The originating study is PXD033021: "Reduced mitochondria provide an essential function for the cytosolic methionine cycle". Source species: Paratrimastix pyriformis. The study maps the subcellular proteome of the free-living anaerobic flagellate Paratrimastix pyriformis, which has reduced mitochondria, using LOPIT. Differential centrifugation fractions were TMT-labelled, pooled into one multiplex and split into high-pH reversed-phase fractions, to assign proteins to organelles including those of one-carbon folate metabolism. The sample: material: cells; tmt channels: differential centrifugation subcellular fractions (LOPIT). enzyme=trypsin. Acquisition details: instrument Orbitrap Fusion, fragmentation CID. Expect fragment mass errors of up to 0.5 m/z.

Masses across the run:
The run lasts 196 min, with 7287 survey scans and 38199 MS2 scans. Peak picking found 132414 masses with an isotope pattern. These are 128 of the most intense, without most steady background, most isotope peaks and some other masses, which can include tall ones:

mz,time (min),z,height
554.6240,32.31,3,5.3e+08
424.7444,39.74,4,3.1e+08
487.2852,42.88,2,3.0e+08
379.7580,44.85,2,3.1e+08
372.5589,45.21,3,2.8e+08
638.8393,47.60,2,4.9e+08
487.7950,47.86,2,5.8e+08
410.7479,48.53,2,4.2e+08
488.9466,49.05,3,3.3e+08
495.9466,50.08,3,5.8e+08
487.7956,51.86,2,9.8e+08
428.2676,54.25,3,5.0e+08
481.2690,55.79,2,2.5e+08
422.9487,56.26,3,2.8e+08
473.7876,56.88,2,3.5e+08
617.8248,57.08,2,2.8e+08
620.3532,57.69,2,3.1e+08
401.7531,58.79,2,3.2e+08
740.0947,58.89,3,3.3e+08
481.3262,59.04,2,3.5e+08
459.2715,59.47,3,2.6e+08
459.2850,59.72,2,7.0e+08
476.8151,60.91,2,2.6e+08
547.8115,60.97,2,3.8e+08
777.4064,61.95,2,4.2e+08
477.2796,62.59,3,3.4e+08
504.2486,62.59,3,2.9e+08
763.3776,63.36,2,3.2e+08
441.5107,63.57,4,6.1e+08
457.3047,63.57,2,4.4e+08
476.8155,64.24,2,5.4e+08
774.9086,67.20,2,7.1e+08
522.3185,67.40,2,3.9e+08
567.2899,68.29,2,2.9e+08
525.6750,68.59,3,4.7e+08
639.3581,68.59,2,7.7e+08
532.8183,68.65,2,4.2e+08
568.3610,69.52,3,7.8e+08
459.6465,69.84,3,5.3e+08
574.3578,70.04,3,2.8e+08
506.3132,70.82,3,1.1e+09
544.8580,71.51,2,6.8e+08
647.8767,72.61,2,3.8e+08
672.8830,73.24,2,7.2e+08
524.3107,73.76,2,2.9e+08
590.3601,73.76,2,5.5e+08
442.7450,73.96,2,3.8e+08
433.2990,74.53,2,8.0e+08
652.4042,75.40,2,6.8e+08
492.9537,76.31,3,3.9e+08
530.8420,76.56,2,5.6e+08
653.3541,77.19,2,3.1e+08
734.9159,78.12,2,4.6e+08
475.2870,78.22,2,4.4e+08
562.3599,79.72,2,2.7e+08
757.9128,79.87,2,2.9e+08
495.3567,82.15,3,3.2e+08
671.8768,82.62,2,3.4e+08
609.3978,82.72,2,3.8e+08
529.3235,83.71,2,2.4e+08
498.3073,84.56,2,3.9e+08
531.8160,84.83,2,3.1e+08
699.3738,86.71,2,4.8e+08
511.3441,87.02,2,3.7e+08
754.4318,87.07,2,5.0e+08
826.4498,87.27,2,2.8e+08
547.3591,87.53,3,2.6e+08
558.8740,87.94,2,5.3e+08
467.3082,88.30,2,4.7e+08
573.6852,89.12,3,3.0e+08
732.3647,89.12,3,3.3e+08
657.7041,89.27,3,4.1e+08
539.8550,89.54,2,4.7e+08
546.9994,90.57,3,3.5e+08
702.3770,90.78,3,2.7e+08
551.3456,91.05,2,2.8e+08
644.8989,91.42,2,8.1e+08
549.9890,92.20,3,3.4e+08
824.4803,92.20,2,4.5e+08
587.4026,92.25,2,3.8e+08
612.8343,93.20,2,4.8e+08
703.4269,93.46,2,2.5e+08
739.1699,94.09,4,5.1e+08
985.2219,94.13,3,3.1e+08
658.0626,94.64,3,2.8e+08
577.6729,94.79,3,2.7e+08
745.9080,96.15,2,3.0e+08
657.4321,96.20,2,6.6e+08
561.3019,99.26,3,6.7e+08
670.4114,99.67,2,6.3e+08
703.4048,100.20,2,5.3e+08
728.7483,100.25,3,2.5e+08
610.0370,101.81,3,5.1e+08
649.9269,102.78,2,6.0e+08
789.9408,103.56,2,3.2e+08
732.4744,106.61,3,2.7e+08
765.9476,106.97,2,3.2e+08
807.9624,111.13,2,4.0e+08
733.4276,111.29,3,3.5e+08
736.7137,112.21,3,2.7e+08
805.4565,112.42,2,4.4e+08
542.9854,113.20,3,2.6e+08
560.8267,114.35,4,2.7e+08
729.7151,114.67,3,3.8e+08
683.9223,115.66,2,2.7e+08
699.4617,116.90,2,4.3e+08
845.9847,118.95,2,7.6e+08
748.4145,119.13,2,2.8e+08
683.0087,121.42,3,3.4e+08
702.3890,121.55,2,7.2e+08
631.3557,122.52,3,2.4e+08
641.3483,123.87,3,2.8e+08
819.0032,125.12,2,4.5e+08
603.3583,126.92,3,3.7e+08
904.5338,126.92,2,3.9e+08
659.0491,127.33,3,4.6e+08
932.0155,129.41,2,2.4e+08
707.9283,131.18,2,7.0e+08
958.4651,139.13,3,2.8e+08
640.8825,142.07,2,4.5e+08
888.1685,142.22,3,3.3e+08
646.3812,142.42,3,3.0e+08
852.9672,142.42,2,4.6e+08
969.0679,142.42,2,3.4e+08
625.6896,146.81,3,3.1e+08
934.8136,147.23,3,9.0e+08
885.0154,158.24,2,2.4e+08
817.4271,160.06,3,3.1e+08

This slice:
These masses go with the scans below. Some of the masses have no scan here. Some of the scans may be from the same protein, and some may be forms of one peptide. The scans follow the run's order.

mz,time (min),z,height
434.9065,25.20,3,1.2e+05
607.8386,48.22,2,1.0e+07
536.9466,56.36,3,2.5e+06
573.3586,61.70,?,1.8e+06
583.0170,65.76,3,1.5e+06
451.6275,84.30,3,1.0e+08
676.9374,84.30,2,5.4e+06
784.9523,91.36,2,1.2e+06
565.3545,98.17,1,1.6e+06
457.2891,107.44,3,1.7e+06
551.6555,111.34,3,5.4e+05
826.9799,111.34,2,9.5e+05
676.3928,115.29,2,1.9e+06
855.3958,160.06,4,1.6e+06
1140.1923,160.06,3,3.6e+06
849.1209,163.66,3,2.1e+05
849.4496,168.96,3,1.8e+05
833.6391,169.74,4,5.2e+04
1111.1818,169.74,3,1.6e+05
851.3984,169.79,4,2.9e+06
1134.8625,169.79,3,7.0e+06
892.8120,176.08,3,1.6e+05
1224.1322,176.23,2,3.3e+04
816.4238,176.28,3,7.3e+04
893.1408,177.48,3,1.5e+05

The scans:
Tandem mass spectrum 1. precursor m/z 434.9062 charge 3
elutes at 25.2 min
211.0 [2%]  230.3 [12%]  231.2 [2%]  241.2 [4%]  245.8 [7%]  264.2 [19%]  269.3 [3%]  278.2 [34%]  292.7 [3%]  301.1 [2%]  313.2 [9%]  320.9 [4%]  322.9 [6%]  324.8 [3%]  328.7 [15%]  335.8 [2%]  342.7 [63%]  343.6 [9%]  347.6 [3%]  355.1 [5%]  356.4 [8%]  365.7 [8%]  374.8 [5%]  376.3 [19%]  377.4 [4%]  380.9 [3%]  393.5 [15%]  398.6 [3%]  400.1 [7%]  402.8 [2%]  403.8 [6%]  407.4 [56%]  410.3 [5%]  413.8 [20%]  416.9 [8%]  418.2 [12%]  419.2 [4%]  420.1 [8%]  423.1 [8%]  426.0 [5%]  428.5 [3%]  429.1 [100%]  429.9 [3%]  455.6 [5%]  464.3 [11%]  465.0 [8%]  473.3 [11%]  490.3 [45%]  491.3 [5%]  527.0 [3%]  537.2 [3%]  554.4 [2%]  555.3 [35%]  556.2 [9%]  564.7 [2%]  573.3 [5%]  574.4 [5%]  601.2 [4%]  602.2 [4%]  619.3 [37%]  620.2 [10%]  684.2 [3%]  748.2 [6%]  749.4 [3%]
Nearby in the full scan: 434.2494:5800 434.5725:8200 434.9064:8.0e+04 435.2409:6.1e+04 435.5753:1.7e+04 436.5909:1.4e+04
Annotation:
- 429.1: prec-18^3
- 342.7: b4^2
- 407.4: b5^2
- 490.3: y2
- 619.3: y3
- 555.3: b3
- 278.2: b3^2
- 376.3: y1
- 418.2: b2
- 473.3: y2-17
- 464.3: b6^2
- 620.2: y3 isotope
- 556.2: b3 isotope
- 491.3: y2 isotope
- 377.4: y1 isotope
- 419.2: b2 isotope
- 684.2: b4
Match: [TMT6plex]-TSHEENK[TMT6plex] 98%
Protein: Pyruvate:ferredoxin oxidoreductase (PAPYR_12211, A0ABQ8U3W5)

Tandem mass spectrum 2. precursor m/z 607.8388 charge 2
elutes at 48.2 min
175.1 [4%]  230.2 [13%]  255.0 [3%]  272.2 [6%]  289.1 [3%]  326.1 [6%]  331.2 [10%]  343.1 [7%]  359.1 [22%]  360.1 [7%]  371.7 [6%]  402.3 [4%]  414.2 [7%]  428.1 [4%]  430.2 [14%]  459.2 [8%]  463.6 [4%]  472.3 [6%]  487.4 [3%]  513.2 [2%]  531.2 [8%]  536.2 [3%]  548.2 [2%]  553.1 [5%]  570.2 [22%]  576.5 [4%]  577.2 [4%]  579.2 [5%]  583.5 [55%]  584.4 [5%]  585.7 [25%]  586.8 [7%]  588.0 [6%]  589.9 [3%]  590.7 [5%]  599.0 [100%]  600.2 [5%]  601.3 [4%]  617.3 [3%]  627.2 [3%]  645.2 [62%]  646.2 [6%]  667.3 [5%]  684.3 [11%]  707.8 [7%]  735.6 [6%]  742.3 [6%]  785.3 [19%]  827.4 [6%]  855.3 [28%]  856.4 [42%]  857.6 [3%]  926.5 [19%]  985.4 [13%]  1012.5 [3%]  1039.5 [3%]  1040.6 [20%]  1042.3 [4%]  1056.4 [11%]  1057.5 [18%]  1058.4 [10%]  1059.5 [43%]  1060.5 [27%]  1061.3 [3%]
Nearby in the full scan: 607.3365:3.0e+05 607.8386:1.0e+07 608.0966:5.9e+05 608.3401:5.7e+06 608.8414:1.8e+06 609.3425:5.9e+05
Annotation:
- 599.0: prec-18^2
- 645.2: b4
- 856.4: y8
- 855.3: b6
- 359.1: b1
- 570.2: y5
- 1040.6: b8
- 785.3: y7
- 926.5: b7
- 430.2: b2
- 684.3: y6
- 331.2: a1
- 531.2: b3
- 646.2: b4 isotope
- 742.3: b5
- 827.4: a6
- 667.3: y6-17
- 402.3: a2
- 175.1: y1
- 627.2: b4-18
- 1012.5: a8
- 289.1: y2
- 513.2: b3-18
Match: [TMT6plex]-EATNPIANR 99%
Protein: Pyruvate:ferredoxin oxidoreductase (PAPYR_12211, A0ABQ8U3W5)

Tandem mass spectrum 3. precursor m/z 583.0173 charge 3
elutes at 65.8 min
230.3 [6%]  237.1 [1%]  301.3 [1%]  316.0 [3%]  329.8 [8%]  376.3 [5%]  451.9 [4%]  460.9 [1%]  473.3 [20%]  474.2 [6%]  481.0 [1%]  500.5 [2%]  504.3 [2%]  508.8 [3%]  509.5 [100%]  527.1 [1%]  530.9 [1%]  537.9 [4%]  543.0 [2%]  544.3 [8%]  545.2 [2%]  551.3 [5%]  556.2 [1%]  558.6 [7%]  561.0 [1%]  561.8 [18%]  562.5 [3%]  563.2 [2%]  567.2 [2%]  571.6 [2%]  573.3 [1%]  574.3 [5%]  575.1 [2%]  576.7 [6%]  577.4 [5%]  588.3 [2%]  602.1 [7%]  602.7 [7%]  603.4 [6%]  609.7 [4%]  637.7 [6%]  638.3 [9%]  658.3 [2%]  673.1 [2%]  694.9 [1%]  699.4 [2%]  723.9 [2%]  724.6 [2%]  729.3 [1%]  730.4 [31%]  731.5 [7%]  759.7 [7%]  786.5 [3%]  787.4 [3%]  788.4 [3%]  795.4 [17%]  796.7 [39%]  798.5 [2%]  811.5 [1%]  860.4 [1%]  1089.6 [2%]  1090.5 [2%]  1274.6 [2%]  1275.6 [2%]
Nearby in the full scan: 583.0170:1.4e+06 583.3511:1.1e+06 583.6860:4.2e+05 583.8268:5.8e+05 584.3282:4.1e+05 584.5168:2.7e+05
Annotation:
- 509.5: b5^2
- 730.4: y5
- 473.3: y2
- 638.3: b8^2
- 544.3: y3
- 329.8: b2^2
- 731.5: y5 isotope
- 474.2: y2 isotope
- 376.3: y1
- 451.9: b4^2
- 537.9: b6^2
- 658.3: b2
- 1089.6: y8
- 1090.5: y8 isotope
Match: [TMT6plex]-AK[TMT6plex]PFDGEAPK[TMT6plex] 99%
Protein: Pyruvate:ferredoxin oxidoreductase (PAPYR_12211, A0ABQ8U3W5)

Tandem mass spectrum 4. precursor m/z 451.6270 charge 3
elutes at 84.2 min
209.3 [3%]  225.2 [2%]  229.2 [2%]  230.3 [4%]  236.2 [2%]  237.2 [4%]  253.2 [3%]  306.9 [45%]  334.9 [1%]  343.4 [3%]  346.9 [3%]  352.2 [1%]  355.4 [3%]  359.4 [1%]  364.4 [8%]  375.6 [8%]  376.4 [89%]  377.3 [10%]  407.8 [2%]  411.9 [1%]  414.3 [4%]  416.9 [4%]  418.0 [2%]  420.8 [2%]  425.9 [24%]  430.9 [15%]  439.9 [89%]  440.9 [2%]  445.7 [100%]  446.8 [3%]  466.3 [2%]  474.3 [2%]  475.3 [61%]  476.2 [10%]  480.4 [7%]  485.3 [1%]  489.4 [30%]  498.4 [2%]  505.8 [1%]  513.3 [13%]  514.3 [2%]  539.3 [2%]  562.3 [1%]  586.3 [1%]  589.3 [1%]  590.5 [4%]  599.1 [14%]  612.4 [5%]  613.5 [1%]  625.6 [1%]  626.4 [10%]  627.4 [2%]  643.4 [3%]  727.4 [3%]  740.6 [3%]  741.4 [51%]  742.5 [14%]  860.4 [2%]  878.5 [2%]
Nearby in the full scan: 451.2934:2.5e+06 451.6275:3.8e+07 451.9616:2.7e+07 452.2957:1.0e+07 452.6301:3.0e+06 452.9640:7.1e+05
Annotation:
- 445.7: prec-18^3
- 376.4: y1
- 439.9: b6^2
- 475.3: y2
- 741.4: b5
- 306.9: y3^2
- 489.4: b7^2
- 430.9: b6-18^2
- 742.5: b5 isotope
- 513.3: b3
- 476.2: y2 isotope
- 377.3: y1 isotope
- 626.4: b4
- 364.4: y4^2
- 480.4: b7-18^2
- 612.4: y3
- 414.3: b2
- 727.4: y4
- 860.4: b6-18
- 514.3: b3 isotope
- 878.5: b6
- 627.4: b4 isotope
- 613.5: y3 isotope
Match: [TMT6plex]-LAVLDHVK[TMT6plex] 99%
Protein: Pyruvate:ferredoxin oxidoreductase (PAPYR_12211, A0ABQ8U3W5)

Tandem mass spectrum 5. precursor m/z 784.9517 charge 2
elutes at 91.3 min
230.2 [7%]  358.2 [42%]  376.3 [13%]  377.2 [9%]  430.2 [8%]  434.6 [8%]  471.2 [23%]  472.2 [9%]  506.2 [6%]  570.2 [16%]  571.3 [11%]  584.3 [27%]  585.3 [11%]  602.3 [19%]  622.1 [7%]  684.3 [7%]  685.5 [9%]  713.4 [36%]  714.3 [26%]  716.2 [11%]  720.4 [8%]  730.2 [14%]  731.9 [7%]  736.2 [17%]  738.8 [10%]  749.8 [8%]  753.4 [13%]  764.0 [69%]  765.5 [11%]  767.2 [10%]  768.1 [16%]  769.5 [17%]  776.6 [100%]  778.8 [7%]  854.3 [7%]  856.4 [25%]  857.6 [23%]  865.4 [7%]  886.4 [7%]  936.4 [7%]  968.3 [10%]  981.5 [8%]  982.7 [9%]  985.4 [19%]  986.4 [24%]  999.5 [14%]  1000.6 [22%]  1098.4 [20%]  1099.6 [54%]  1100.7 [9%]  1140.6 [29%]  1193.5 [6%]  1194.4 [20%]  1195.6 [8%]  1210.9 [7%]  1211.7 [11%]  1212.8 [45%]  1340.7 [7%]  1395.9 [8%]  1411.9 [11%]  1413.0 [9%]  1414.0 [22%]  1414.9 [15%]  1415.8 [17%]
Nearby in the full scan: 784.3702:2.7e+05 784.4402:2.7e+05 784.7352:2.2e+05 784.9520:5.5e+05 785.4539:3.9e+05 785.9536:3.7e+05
Relative to scan 2, the neutral mass is about 354.23 Da heavier. The peaks in common include scan 2's y5, y6 and y8. Moved by the same mass: that scan's b1 to 713.4 (b4 here), b4 to 999.5 (b7 here).
Annotation:
- 358.2: b1
- 713.4: b4
- 584.3: b3
- 856.4: y8
- 471.2: b2
- 1098.4: y10
- 985.4: y9
- 570.2: y5
- 999.5: b7
- 1211.7: y11
- 585.3: b3 isotope
- 472.2: b2 isotope
- 981.5: b7-18
- 684.3: y6
- 1193.5: y11-18
Match: [TMT6plex]-QLLEATNPIANR 99%
Protein: Pyruvate:ferredoxin oxidoreductase (PAPYR_12211, A0ABQ8U3W5)

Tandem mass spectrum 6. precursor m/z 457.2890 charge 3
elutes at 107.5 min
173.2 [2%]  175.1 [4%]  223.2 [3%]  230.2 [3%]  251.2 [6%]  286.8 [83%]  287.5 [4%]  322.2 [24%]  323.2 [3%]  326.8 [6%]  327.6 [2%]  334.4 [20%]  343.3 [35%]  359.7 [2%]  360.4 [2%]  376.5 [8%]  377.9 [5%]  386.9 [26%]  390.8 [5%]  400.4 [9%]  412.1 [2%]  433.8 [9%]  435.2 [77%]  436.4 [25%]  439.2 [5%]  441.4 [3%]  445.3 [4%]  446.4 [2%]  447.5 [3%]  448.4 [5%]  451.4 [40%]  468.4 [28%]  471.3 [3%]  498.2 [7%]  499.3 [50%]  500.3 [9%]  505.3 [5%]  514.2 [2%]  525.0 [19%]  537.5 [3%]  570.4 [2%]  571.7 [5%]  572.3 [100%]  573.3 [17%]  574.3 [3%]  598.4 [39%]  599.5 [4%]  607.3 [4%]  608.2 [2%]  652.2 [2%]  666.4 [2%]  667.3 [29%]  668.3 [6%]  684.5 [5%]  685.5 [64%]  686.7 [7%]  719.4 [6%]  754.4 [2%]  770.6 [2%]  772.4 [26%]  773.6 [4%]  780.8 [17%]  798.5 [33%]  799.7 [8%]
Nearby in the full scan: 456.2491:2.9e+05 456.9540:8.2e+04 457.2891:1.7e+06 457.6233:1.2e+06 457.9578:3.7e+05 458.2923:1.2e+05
Annotation:
- 572.3: y4
- 286.8: y4^2
- 435.2: y3
- 685.5: b5 or y5
- 499.3: b3
- 451.4: prec-18^3
- 598.4: b4 or b9^2
- 798.5: b6
- 468.4: b7^2
- 386.9: y6^2
- 772.4: y6
- 322.2: y2
- 334.4: b5-18^2 or y5-18^2
- 525.0: b8^2
- 573.3: y4 isotope
- 500.3: b3 isotope
- 400.4: b2
- 390.8: b6-18^2
- 175.1: y1
- 773.6: y6 isotope
- 471.3: a3
Match: [TMT6plex]-IGVVSIHLFR 99%
Protein: Pyruvate:ferredoxin oxidoreductase (PAPYR_12211, A0ABQ8U3W5)

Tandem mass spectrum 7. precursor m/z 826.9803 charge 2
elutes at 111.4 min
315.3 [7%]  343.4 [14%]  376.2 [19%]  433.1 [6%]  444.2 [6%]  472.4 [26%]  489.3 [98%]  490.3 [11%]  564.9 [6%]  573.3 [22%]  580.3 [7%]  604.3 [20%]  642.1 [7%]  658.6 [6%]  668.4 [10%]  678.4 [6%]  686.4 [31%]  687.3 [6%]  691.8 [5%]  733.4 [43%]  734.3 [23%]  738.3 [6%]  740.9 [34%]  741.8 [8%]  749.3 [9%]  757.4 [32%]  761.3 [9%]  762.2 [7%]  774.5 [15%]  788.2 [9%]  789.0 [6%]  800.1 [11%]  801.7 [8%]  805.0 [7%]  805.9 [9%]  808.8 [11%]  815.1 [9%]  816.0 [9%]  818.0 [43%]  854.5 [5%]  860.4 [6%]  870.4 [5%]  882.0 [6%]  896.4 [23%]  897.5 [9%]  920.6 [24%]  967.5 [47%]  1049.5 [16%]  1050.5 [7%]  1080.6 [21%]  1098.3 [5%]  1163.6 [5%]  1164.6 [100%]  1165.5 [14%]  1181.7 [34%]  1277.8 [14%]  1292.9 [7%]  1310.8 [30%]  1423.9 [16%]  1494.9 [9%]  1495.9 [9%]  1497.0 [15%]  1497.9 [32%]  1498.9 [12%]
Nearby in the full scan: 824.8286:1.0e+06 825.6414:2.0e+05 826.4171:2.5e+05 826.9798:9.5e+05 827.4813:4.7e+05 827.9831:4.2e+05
Annotation:
- 1164.6: b8
- 489.3: y2
- 967.5: y6
- 733.4: y4
- 818.0: prec-18^2
- 1181.7: y8
- 757.4: b5
- 686.4: b4
- 1310.8: y9
- 472.4: b2 or y2-17
- 920.6: b6
- 896.4: y5
- 734.3: y4 isotope
- 573.3: b3
- 1080.6: y7
- 604.3: y3
- 376.2: y1
- 1049.5: b7
- 1165.5: b8 isotope
- 1277.8: b9
- 343.4: b1
- 490.3: y2 isotope
- 668.4: b4-18
- 897.5: y5 isotope
- 1050.5: b7 isotope
- 315.3: a1
- 658.6: a4
- 444.2: a2
- 687.3: b4 isotope
- 1163.6: y8-18
Match: [TMT6plex]-IETIAYEDLK[TMT6plex] 99%
Protein: Pyruvate:ferredoxin oxidoreductase (PAPYR_12211, A0ABQ8U3W5)

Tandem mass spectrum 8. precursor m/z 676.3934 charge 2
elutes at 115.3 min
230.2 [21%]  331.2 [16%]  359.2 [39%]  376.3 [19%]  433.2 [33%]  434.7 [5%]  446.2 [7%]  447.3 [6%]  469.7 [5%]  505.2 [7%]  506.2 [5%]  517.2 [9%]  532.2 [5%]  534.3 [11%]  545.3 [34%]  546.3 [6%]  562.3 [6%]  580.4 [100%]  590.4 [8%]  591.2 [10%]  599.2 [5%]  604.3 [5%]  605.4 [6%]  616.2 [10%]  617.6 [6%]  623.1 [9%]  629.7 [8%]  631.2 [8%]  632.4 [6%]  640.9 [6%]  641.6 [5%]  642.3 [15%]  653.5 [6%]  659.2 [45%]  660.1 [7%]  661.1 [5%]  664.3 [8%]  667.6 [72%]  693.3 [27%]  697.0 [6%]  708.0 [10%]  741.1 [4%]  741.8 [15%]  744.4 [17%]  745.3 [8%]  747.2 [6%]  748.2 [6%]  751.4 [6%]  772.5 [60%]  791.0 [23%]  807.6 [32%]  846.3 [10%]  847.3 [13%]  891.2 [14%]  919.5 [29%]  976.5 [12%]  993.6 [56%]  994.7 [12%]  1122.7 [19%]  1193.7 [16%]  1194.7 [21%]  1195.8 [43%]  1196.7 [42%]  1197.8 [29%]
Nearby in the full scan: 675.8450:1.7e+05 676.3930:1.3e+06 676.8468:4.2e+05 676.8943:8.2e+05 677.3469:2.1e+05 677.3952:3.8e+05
Annotation:
- 580.4: y3
- 667.6: prec-18^2
- 772.5: b4
- 993.6: y6
- 659.2: b3
- 359.2: b1
- 545.3: b2
- 433.2: y2
- 807.6: y5
- 919.5: b5
- 693.3: y4
- 376.3: y1
- 744.4: a4
- 331.2: a1
- 642.3: b3-17
- 976.5: b6
- 994.7: y6 isotope
- 517.2: a2
- 660.1: b3 isotope
- 546.3: b2 isotope
- 562.3: y3-18
Match: [TMT6plex]-EWNIFGK[TMT6plex] 99%
Protein: Pyruvate:ferredoxin oxidoreductase (PAPYR_12211, A0ABQ8U3W5)

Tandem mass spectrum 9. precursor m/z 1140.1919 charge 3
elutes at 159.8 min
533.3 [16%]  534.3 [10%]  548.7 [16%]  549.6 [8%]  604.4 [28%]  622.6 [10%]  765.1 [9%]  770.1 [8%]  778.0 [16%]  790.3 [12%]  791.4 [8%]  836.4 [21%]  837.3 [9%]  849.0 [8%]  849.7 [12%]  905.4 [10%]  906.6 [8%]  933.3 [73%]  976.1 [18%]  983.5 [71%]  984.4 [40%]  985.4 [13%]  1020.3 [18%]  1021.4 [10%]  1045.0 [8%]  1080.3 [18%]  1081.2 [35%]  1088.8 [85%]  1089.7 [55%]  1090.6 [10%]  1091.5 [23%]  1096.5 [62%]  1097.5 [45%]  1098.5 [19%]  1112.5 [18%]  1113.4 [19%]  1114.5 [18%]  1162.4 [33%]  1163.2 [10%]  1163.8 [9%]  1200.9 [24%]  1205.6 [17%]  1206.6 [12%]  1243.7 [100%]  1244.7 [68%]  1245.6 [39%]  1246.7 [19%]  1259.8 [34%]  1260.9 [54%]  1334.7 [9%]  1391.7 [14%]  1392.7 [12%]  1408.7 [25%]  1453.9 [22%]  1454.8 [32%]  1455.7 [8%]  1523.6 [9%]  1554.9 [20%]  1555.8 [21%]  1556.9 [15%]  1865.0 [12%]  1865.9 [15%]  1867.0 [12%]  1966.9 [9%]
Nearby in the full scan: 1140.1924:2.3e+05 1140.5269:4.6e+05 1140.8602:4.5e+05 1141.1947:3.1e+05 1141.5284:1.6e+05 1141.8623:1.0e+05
Annotation:
- 1243.7: b9
- 1088.8: y20^2
- 933.3: y17^2
- 983.5: b7 or y18^2
- 1244.7: b9 isotope
- 1096.5: b8
- 1097.5: b8 isotope
- 1162.4: y21^2
- 604.4: y5
- 1091.5: y9
- 1453.9: b11
- 1555.8: b12 isotope
- 836.4: b6
- 1554.9: b12
- 1205.6: y10
- 778.0: b12^2
- 533.3: y4
- 1865.9: y17 isotope
- 1391.7: y12
- 1392.7: y12 isotope
- 790.3: y6
- 1206.6: y10 isotope
- 1865.0: y17
- 905.4: y7 or b15^2
- 837.3: b6 isotope
- 1334.7: y11
- 770.1: y13^2
- 849.0: y15^2
Match: [TMT6plex]-AMSDMAFIFPITPASAM[Oxidation]GENADDWATEQR 99%
Protein: Pyruvate:ferredoxin oxidoreductase (PAPYR_12211, A0ABQ8U3W5)

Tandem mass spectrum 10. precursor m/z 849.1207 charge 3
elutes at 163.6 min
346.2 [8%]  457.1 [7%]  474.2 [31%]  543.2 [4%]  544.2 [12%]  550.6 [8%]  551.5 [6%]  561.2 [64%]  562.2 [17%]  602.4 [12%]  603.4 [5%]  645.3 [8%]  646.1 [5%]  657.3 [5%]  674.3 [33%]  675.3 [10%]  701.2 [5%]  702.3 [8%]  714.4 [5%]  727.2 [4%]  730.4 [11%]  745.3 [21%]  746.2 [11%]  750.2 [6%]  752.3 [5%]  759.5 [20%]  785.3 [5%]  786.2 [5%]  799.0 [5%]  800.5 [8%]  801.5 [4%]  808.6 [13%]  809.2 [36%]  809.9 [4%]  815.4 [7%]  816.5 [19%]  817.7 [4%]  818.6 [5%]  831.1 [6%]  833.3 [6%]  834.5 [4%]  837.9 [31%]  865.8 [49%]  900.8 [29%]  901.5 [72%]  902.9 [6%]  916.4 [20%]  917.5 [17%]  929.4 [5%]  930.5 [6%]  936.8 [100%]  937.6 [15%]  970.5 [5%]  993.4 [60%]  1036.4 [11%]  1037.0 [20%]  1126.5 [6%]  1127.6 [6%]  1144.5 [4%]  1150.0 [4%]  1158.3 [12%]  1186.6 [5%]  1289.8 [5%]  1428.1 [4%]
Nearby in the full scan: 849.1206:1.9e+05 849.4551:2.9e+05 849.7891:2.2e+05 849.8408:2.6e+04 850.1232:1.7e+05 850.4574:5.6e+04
Annotation:
- 936.8: b16^2
- 561.2: y5
- 993.4: b17^2
- 865.8: b14^2
- 809.2: b13^2
- 674.3: y6
- 474.2: y4
- 900.8: b15^2
- 745.3: y7
- 916.4: b7
- 1037.0: b18^2
- 759.5: b12^2
- 816.5: y8
- 562.2: y5 isotope
- 544.2: b3
- 730.4: b5
- 746.2: y7 isotope
- 675.3: y6 isotope
- 346.2: y3
- 815.4: y15^2
- 457.1: y4-17
- 1126.5: b9
- 929.4: y9
- 657.3: y6-17
- 543.2: y5-18
- 817.7: y8 isotope
Match: [TMT6plex]-EQGSVGEPLYLDVLAALSQNGR 99%
Protein: Pyruvate:ferredoxin oxidoreductase (PAPYR_12211, A0ABQ8U3W5)

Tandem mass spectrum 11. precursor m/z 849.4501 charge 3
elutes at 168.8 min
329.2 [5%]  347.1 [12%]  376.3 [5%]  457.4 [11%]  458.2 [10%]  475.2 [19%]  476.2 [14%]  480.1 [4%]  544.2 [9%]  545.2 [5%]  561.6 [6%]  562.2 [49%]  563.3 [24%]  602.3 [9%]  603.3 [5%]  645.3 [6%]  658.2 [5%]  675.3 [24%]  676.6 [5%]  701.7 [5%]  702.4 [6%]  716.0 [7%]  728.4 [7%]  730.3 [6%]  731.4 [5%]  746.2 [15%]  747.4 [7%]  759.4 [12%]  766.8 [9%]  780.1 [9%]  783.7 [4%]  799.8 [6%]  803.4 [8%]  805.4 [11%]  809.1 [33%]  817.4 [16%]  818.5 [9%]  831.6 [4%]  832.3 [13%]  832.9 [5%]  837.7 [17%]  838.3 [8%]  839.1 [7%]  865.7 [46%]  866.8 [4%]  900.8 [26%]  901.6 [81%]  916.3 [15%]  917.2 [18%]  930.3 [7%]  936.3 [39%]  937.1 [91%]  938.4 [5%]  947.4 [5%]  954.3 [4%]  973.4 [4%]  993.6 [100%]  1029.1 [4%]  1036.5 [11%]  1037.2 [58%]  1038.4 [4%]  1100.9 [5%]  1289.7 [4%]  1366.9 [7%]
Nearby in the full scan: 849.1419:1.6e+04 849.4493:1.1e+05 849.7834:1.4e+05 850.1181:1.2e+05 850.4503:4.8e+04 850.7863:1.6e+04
Compared with scan 10, the neutral mass is about 0.99 Da heavier. The peaks in common include that scan's b3, b5, b7, b13^2, b14^2, b15^2 and b16^2.
Annotation:
- 562.2: y5
- 865.7: b14^2
- 936.3: b16^2
- 809.1: b13^2
- 900.8: b15^2
- 675.3: y6
- 563.3: y5 isotope
- 475.2: y4
- 817.4: y8
- 746.2: y7
- 916.3: b7
- 347.1: y3
- 759.4: b12^2 or a6
- 1036.5: b18^2
- 544.2: b3
- 818.5: y8 isotope
- 747.4: y7 isotope
- 728.4: y7-18
- 730.3: b5
- 329.2: y3-18
- 658.2: y6-17
- 1289.7: b10
Match: [TMT6plex]-EQGSVGEPLYLDVLAALSQN[Deamidated]GR 85% / [TMT6plex]-EQGSVGEPLYLDVLAALSQ[Deamidated]NGR 5%
Protein: Pyruvate:ferredoxin oxidoreductase (PAPYR_12211, A0ABQ8U3W5)

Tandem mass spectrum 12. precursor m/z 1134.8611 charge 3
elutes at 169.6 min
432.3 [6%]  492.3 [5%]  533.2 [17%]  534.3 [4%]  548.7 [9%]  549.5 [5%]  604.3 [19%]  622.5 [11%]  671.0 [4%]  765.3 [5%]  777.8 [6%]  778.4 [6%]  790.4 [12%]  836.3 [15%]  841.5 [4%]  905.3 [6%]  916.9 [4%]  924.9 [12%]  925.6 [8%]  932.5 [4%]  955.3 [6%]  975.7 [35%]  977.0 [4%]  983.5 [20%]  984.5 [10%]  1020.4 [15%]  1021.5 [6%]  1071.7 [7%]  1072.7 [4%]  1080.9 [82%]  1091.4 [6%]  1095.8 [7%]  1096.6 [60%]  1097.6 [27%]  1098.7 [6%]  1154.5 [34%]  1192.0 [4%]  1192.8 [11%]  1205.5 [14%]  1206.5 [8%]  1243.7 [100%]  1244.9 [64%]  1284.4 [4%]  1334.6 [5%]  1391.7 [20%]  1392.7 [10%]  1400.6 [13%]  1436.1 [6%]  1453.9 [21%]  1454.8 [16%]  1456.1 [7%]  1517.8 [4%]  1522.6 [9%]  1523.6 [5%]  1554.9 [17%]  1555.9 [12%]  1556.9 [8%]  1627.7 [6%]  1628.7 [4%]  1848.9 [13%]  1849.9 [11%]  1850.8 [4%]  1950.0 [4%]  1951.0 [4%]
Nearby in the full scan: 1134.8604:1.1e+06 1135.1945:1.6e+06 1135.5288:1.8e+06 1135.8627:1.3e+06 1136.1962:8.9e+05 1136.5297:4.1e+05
Compared with scan 9, this peptide measures about 15.99 Da lighter. Shared peaks include scan 9's b12, y4, y5, y6, y9, y10, y11 and y12. Shifted by that mass, divided by the ion's charge: scan 9's y17 to 1848.9, y17^2 to 924.9, y20^2 to 1080.9, y21^2 to 1154.5.
Annotation:
- 1243.7: b9
- 1080.9: y20^2
- 1244.9: b9 isotope
- 1096.6: b8
- 975.7: y18^2
- 1154.5: y21^2
- 1097.6: b8 isotope
- 1453.9: b11
- 1391.7: y12
- 983.5: b7
- 604.3: y5
- 533.2: y4
- 1554.9: b12
- 1454.8: b11 isotope
- 836.3: b6
- 1020.4: y8
- 1205.5: y10
- 1848.9: y17
- 924.9: y17^2
- 790.4: y6
- 1555.9: b12 isotope
- 1849.9: y17 isotope
- 622.5: b9^2
- 984.5: b7 isotope
- 1392.7: y12 isotope
- 1522.6: y13
- 548.7: b8^2
- 1206.5: y10 isotope
- 1071.7: y20-18^2
- 1021.5: y8 isotope
- 1091.4: y9
- 765.3: b5
- 1523.6: y13 isotope
- 1334.6: y11
- 1192.0: b21^2
- 1284.4: y23^2
- 534.3: y4 isotope
- 1950.0: y18
- 1951.0: y18 isotope
Match: [TMT6plex]-AMSDMAFIFPITPASAMGENADDWATEQR 99%
Protein: Pyruvate:ferredoxin oxidoreductase (PAPYR_12211, A0ABQ8U3W5)

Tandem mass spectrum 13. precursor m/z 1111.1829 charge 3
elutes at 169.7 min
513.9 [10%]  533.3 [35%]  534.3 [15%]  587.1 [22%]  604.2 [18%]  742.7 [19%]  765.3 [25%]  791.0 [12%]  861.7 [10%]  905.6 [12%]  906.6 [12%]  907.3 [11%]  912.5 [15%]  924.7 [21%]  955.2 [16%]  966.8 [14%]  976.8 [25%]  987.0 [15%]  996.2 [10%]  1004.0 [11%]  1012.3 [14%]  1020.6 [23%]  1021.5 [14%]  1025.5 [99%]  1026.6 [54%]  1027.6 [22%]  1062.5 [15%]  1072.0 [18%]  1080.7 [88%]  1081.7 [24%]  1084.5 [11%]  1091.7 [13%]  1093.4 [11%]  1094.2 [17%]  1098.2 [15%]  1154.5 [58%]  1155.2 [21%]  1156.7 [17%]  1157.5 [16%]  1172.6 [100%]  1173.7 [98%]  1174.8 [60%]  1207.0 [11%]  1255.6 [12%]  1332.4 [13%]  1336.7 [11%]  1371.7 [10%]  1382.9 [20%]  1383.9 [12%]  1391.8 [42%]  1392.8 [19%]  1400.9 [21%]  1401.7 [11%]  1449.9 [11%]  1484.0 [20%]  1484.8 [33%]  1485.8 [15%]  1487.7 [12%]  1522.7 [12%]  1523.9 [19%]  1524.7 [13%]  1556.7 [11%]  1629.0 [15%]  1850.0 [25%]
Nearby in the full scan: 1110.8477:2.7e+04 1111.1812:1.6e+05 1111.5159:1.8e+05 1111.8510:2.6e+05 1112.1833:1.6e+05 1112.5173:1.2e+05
Relative to scan 12, this peptide measures about 71.03 Da lighter. Shared peaks include that scan's y4, y5, y8, y9, y12, y13, y20^2 and y21^2. Shifted by that mass: that scan's b6 to 765.3 (b5 here), b7 to 912.5 (b6 here), b8 to 1025.5 (b7 here), b9 to 1172.6 (b8 here), b11 to 1382.9 (b10 here).
Annotation:
- 1172.6: b8
- 1025.5: b7
- 1080.7: y20^2
- 1154.5: y21^2
- 1026.6: b7 isotope
- 1391.8: y12
- 533.3: y4
- 765.3: b5
- 1020.6: y8
- 1382.9: b10
- 1484.0: b11
- 1392.8: y12 isotope
- 604.2: y5
- 1156.7: b20^2
- 912.5: b6
- 534.3: y4 isotope
- 1021.5: y8 isotope
- 1091.7: y9
- 1383.9: b10 isotope
- 905.6: y7 or b15^2
- 1522.7: y13
Match: [TMT6plex]-MSDMAFIFPITPASAMGENADDWATEQR 99%
Protein: Pyruvate:ferredoxin oxidoreductase (PAPYR_12211, A0ABQ8U3W5)

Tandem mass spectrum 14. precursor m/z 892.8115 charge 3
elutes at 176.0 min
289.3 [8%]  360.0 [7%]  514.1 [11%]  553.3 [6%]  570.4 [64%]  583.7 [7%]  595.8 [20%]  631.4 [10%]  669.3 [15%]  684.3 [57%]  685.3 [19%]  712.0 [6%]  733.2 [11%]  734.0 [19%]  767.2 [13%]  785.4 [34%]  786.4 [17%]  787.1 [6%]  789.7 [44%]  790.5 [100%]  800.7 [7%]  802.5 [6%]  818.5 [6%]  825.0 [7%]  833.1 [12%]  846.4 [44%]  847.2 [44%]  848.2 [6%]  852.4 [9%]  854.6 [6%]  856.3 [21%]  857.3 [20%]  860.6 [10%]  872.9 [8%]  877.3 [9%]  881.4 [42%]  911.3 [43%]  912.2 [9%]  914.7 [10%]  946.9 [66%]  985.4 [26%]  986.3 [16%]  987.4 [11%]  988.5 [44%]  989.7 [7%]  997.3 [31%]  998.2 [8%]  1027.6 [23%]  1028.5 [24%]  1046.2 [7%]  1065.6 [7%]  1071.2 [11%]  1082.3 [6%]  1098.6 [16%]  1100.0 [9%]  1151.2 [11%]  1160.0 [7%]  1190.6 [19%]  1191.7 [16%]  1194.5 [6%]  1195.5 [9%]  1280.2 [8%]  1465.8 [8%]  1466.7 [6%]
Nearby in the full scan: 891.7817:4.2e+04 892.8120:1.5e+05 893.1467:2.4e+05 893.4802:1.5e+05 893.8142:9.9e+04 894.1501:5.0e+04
Compared with scan 5, this peptide measures about 1107.52 Da heavier. Recurring here: that scan's y5, y6, y8, y9 and y10. Shifted by that mass: scan 5's b1 to 1465.8 (b11 here).
Annotation:
- 946.9: b15^2
- 570.4: y5
- 684.3: y6
- 846.4: b13^2
- 789.7: b12^2
- 911.3: b14^2
- 785.4: y7
- 997.3: b16^2
- 985.4: y9
- 1027.6: b8
- 856.3: y8
- 595.8: b9^2
- 685.3: y6 isotope
- 1190.6: b9
- 786.4: y7 isotope
- 1191.7: b9 isotope
- 1098.6: y10
- 986.3: y9 isotope
- 669.3: b10^2
- 733.2: b11^2
- 1195.5: y21^2
- 872.9: y15-18^2
- 1465.8: b11
- 289.3: y2
- 1466.7: b11 isotope
- 553.3: y5-17
Match: [TMT6plex]-GLVDDANIYFQLLEATNPIANR 99%
Protein: Pyruvate:ferredoxin oxidoreductase (PAPYR_12211, A0ABQ8U3W5)

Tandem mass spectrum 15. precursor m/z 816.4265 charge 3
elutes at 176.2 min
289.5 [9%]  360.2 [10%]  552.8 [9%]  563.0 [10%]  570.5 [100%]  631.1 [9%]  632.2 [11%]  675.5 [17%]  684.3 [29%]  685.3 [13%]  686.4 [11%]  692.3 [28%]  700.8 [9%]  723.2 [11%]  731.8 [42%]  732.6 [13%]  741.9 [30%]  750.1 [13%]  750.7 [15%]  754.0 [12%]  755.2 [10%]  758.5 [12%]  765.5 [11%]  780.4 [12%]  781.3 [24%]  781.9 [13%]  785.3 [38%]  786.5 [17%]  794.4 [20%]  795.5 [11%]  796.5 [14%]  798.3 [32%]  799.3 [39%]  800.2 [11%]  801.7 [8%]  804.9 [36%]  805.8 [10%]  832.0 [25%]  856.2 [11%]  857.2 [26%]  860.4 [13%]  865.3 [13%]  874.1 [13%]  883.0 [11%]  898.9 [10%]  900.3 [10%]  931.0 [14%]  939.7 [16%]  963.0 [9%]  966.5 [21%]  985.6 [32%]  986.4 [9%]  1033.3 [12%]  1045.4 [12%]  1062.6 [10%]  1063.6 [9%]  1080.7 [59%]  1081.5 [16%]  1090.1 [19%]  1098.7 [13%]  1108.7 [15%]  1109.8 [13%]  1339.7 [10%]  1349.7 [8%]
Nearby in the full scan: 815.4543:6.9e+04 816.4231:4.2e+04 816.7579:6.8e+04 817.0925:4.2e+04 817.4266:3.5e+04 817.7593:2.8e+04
Against scan 14, the neutral mass is about 229.16 Da lighter. Shared peaks include that scan's y5, y6, y7, y9 and y10. Moved by the same mass, divided by the ion's charge: that scan's b8 to 798.3, b12^2 to 675.5, b13^2 to 731.8, b14^2 to 796.5, b15^2 to 832.0.
Annotation:
- 570.5: y5
- 731.8: b13^2
- 785.3: y7
- 798.3: b8
- 985.6: y9
- 684.3: y6
- 832.0: b15^2
- 675.5: b12^2
- 786.5: y7 isotope
- 1108.7: b10
- 796.5: b14^2
- 1098.7: y10
- 780.4: b8-18
- 360.2: y3
- 1339.7: y12
- 1349.7: b12
Match: GLVDDANIYFQLLEATNPIANR 99%
Protein: Pyruvate:ferredoxin oxidoreductase (PAPYR_12211, A0ABQ8U3W5)

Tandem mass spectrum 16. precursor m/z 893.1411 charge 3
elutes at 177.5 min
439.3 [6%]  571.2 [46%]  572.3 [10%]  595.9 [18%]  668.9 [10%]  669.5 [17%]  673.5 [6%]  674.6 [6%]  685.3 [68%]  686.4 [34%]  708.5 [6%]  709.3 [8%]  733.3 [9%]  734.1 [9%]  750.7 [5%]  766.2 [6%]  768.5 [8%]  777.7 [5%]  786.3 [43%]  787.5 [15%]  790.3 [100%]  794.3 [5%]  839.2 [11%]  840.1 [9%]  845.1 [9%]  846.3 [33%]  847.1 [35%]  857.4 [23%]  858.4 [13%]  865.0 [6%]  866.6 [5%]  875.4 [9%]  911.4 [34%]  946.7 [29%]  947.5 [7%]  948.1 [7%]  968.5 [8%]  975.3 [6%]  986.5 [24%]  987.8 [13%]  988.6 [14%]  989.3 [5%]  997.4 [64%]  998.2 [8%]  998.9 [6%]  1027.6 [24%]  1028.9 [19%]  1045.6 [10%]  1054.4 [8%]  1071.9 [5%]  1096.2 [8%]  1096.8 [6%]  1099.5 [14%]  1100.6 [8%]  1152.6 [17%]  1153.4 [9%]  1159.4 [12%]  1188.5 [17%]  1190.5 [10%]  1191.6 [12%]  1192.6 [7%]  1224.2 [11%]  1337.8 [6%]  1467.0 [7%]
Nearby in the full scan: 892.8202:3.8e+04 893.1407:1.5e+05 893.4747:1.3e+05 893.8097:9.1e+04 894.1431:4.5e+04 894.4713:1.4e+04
Against scan 14, the neutral mass is about 0.99 Da heavier. The peaks in common include scan 14's b9, b9^2, b10^2, b11^2, b13^2, b14^2, b15^2 and b16^2.
Annotation:
- 790.3: b12^2
- 685.3: y6
- 997.4: b16^2
- 571.2: y5
- 786.3: y7
- 911.4: b14^2
- 686.4: y6 isotope
- 846.3: b13^2
- 946.7: b15^2
- 986.5: y9
- 1027.6: b8
- 857.4: y8
- 595.9: b9^2
- 669.5: b10^2
- 787.5: y7 isotope
- 1099.5: y10
- 858.4: y8 isotope
- 1159.4: b19^2
- 572.3: y5 isotope
- 1190.5: b9
- 733.3: b11^2
- 1054.4: b17^2
- 1100.6: y10 isotope
Match: [TMT6plex]-GLVDDANIYFQLLEATNPIAN[Deamidated]R 80%
Protein: Pyruvate:ferredoxin oxidoreductase (PAPYR_12211, A0ABQ8U3W5), if the peptide is right

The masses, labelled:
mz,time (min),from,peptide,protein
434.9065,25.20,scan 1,[TMT6plex]-TSHEENK[TMT6plex],Pyruvate:ferredoxin oxidoreductase (A0ABQ8U3W5)
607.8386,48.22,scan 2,[TMT6plex]-EATNPIANR,Pyruvate:ferredoxin oxidoreductase (A0ABQ8U3W5)
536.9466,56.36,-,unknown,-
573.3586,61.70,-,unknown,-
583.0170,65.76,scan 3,[TMT6plex]-AK[TMT6plex]PFDGEAPK[TMT6plex],Pyruvate:ferredoxin oxidoreductase (A0ABQ8U3W5)
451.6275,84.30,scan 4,[TMT6plex]-LAVLDHVK[TMT6plex],Pyruvate:ferredoxin oxidoreductase (A0ABQ8U3W5)
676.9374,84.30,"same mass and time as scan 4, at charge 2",[TMT6plex]-LAVLDHVK[TMT6plex],Pyruvate:ferredoxin oxidoreductase (A0ABQ8U3W5)
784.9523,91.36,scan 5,[TMT6plex]-QLLEATNPIANR,Pyruvate:ferredoxin oxidoreductase (A0ABQ8U3W5)
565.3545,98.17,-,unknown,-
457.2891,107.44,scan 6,[TMT6plex]-IGVVSIHLFR,Pyruvate:ferredoxin oxidoreductase (A0ABQ8U3W5)
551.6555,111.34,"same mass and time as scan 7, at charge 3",[TMT6plex]-IETIAYEDLK[TMT6plex],Pyruvate:ferredoxin oxidoreductase (A0ABQ8U3W5)
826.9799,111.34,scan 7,[TMT6plex]-IETIAYEDLK[TMT6plex],Pyruvate:ferredoxin oxidoreductase (A0ABQ8U3W5)
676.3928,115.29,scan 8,[TMT6plex]-EWNIFGK[TMT6plex],Pyruvate:ferredoxin oxidoreductase (A0ABQ8U3W5)
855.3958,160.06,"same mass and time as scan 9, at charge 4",[TMT6plex]-AMSDMAFIFPITPASAM[Oxidation]GENADDWATEQR,Pyruvate:ferredoxin oxidoreductase (A0ABQ8U3W5)
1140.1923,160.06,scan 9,[TMT6plex]-AMSDMAFIFPITPASAM[Oxidation]GENADDWATEQR,Pyruvate:ferredoxin oxidoreductase (A0ABQ8U3W5)
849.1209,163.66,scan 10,[TMT6plex]-EQGSVGEPLYLDVLAALSQNGR,Pyruvate:ferredoxin oxidoreductase (A0ABQ8U3W5)
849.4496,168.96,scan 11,[TMT6plex]-EQGSVGEPLYLDVLAALSQN[Deamidated]GR (site uncertain),Pyruvate:ferredoxin oxidoreductase (A0ABQ8U3W5)
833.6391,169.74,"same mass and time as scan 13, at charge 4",[TMT6plex]-MSDMAFIFPITPASAMGENADDWATEQR,Pyruvate:ferredoxin oxidoreductase (A0ABQ8U3W5)
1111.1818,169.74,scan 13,[TMT6plex]-MSDMAFIFPITPASAMGENADDWATEQR,Pyruvate:ferredoxin oxidoreductase (A0ABQ8U3W5)
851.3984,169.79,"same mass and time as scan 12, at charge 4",[TMT6plex]-AMSDMAFIFPITPASAMGENADDWATEQR,Pyruvate:ferredoxin oxidoreductase (A0ABQ8U3W5)
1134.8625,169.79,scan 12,[TMT6plex]-AMSDMAFIFPITPASAMGENADDWATEQR,Pyruvate:ferredoxin oxidoreductase (A0ABQ8U3W5)
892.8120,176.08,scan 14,[TMT6plex]-GLVDDANIYFQLLEATNPIANR,Pyruvate:ferredoxin oxidoreductase (A0ABQ8U3W5)
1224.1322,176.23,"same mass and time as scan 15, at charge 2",GLVDDANIYFQLLEATNPIANR,Pyruvate:ferredoxin oxidoreductase (A0ABQ8U3W5)
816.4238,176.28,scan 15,GLVDDANIYFQLLEATNPIANR,Pyruvate:ferredoxin oxidoreductase (A0ABQ8U3W5)
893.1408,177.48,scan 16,[TMT6plex]-GLVDDANIYFQLLEATNPIAN[Deamidated]R (uncertain),"Pyruvate:ferredoxin oxidoreductase (A0ABQ8U3W5), if the peptide is right"

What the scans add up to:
- Scans 1, 2, 3, 4, 5, 6, 7, 8, 9, 10, 11, 12, 13, 14 and 15: 12 peptides of Pyruvate:ferredoxin oxidoreductase (PAPYR_12211, A0ABQ8U3W5). These scans cover residues 518-524, 597-606, 731-759, 887-903, 929-950, 1009-1018 and 1036-1065 of its 1870 residues. Scan 16 may belong here too.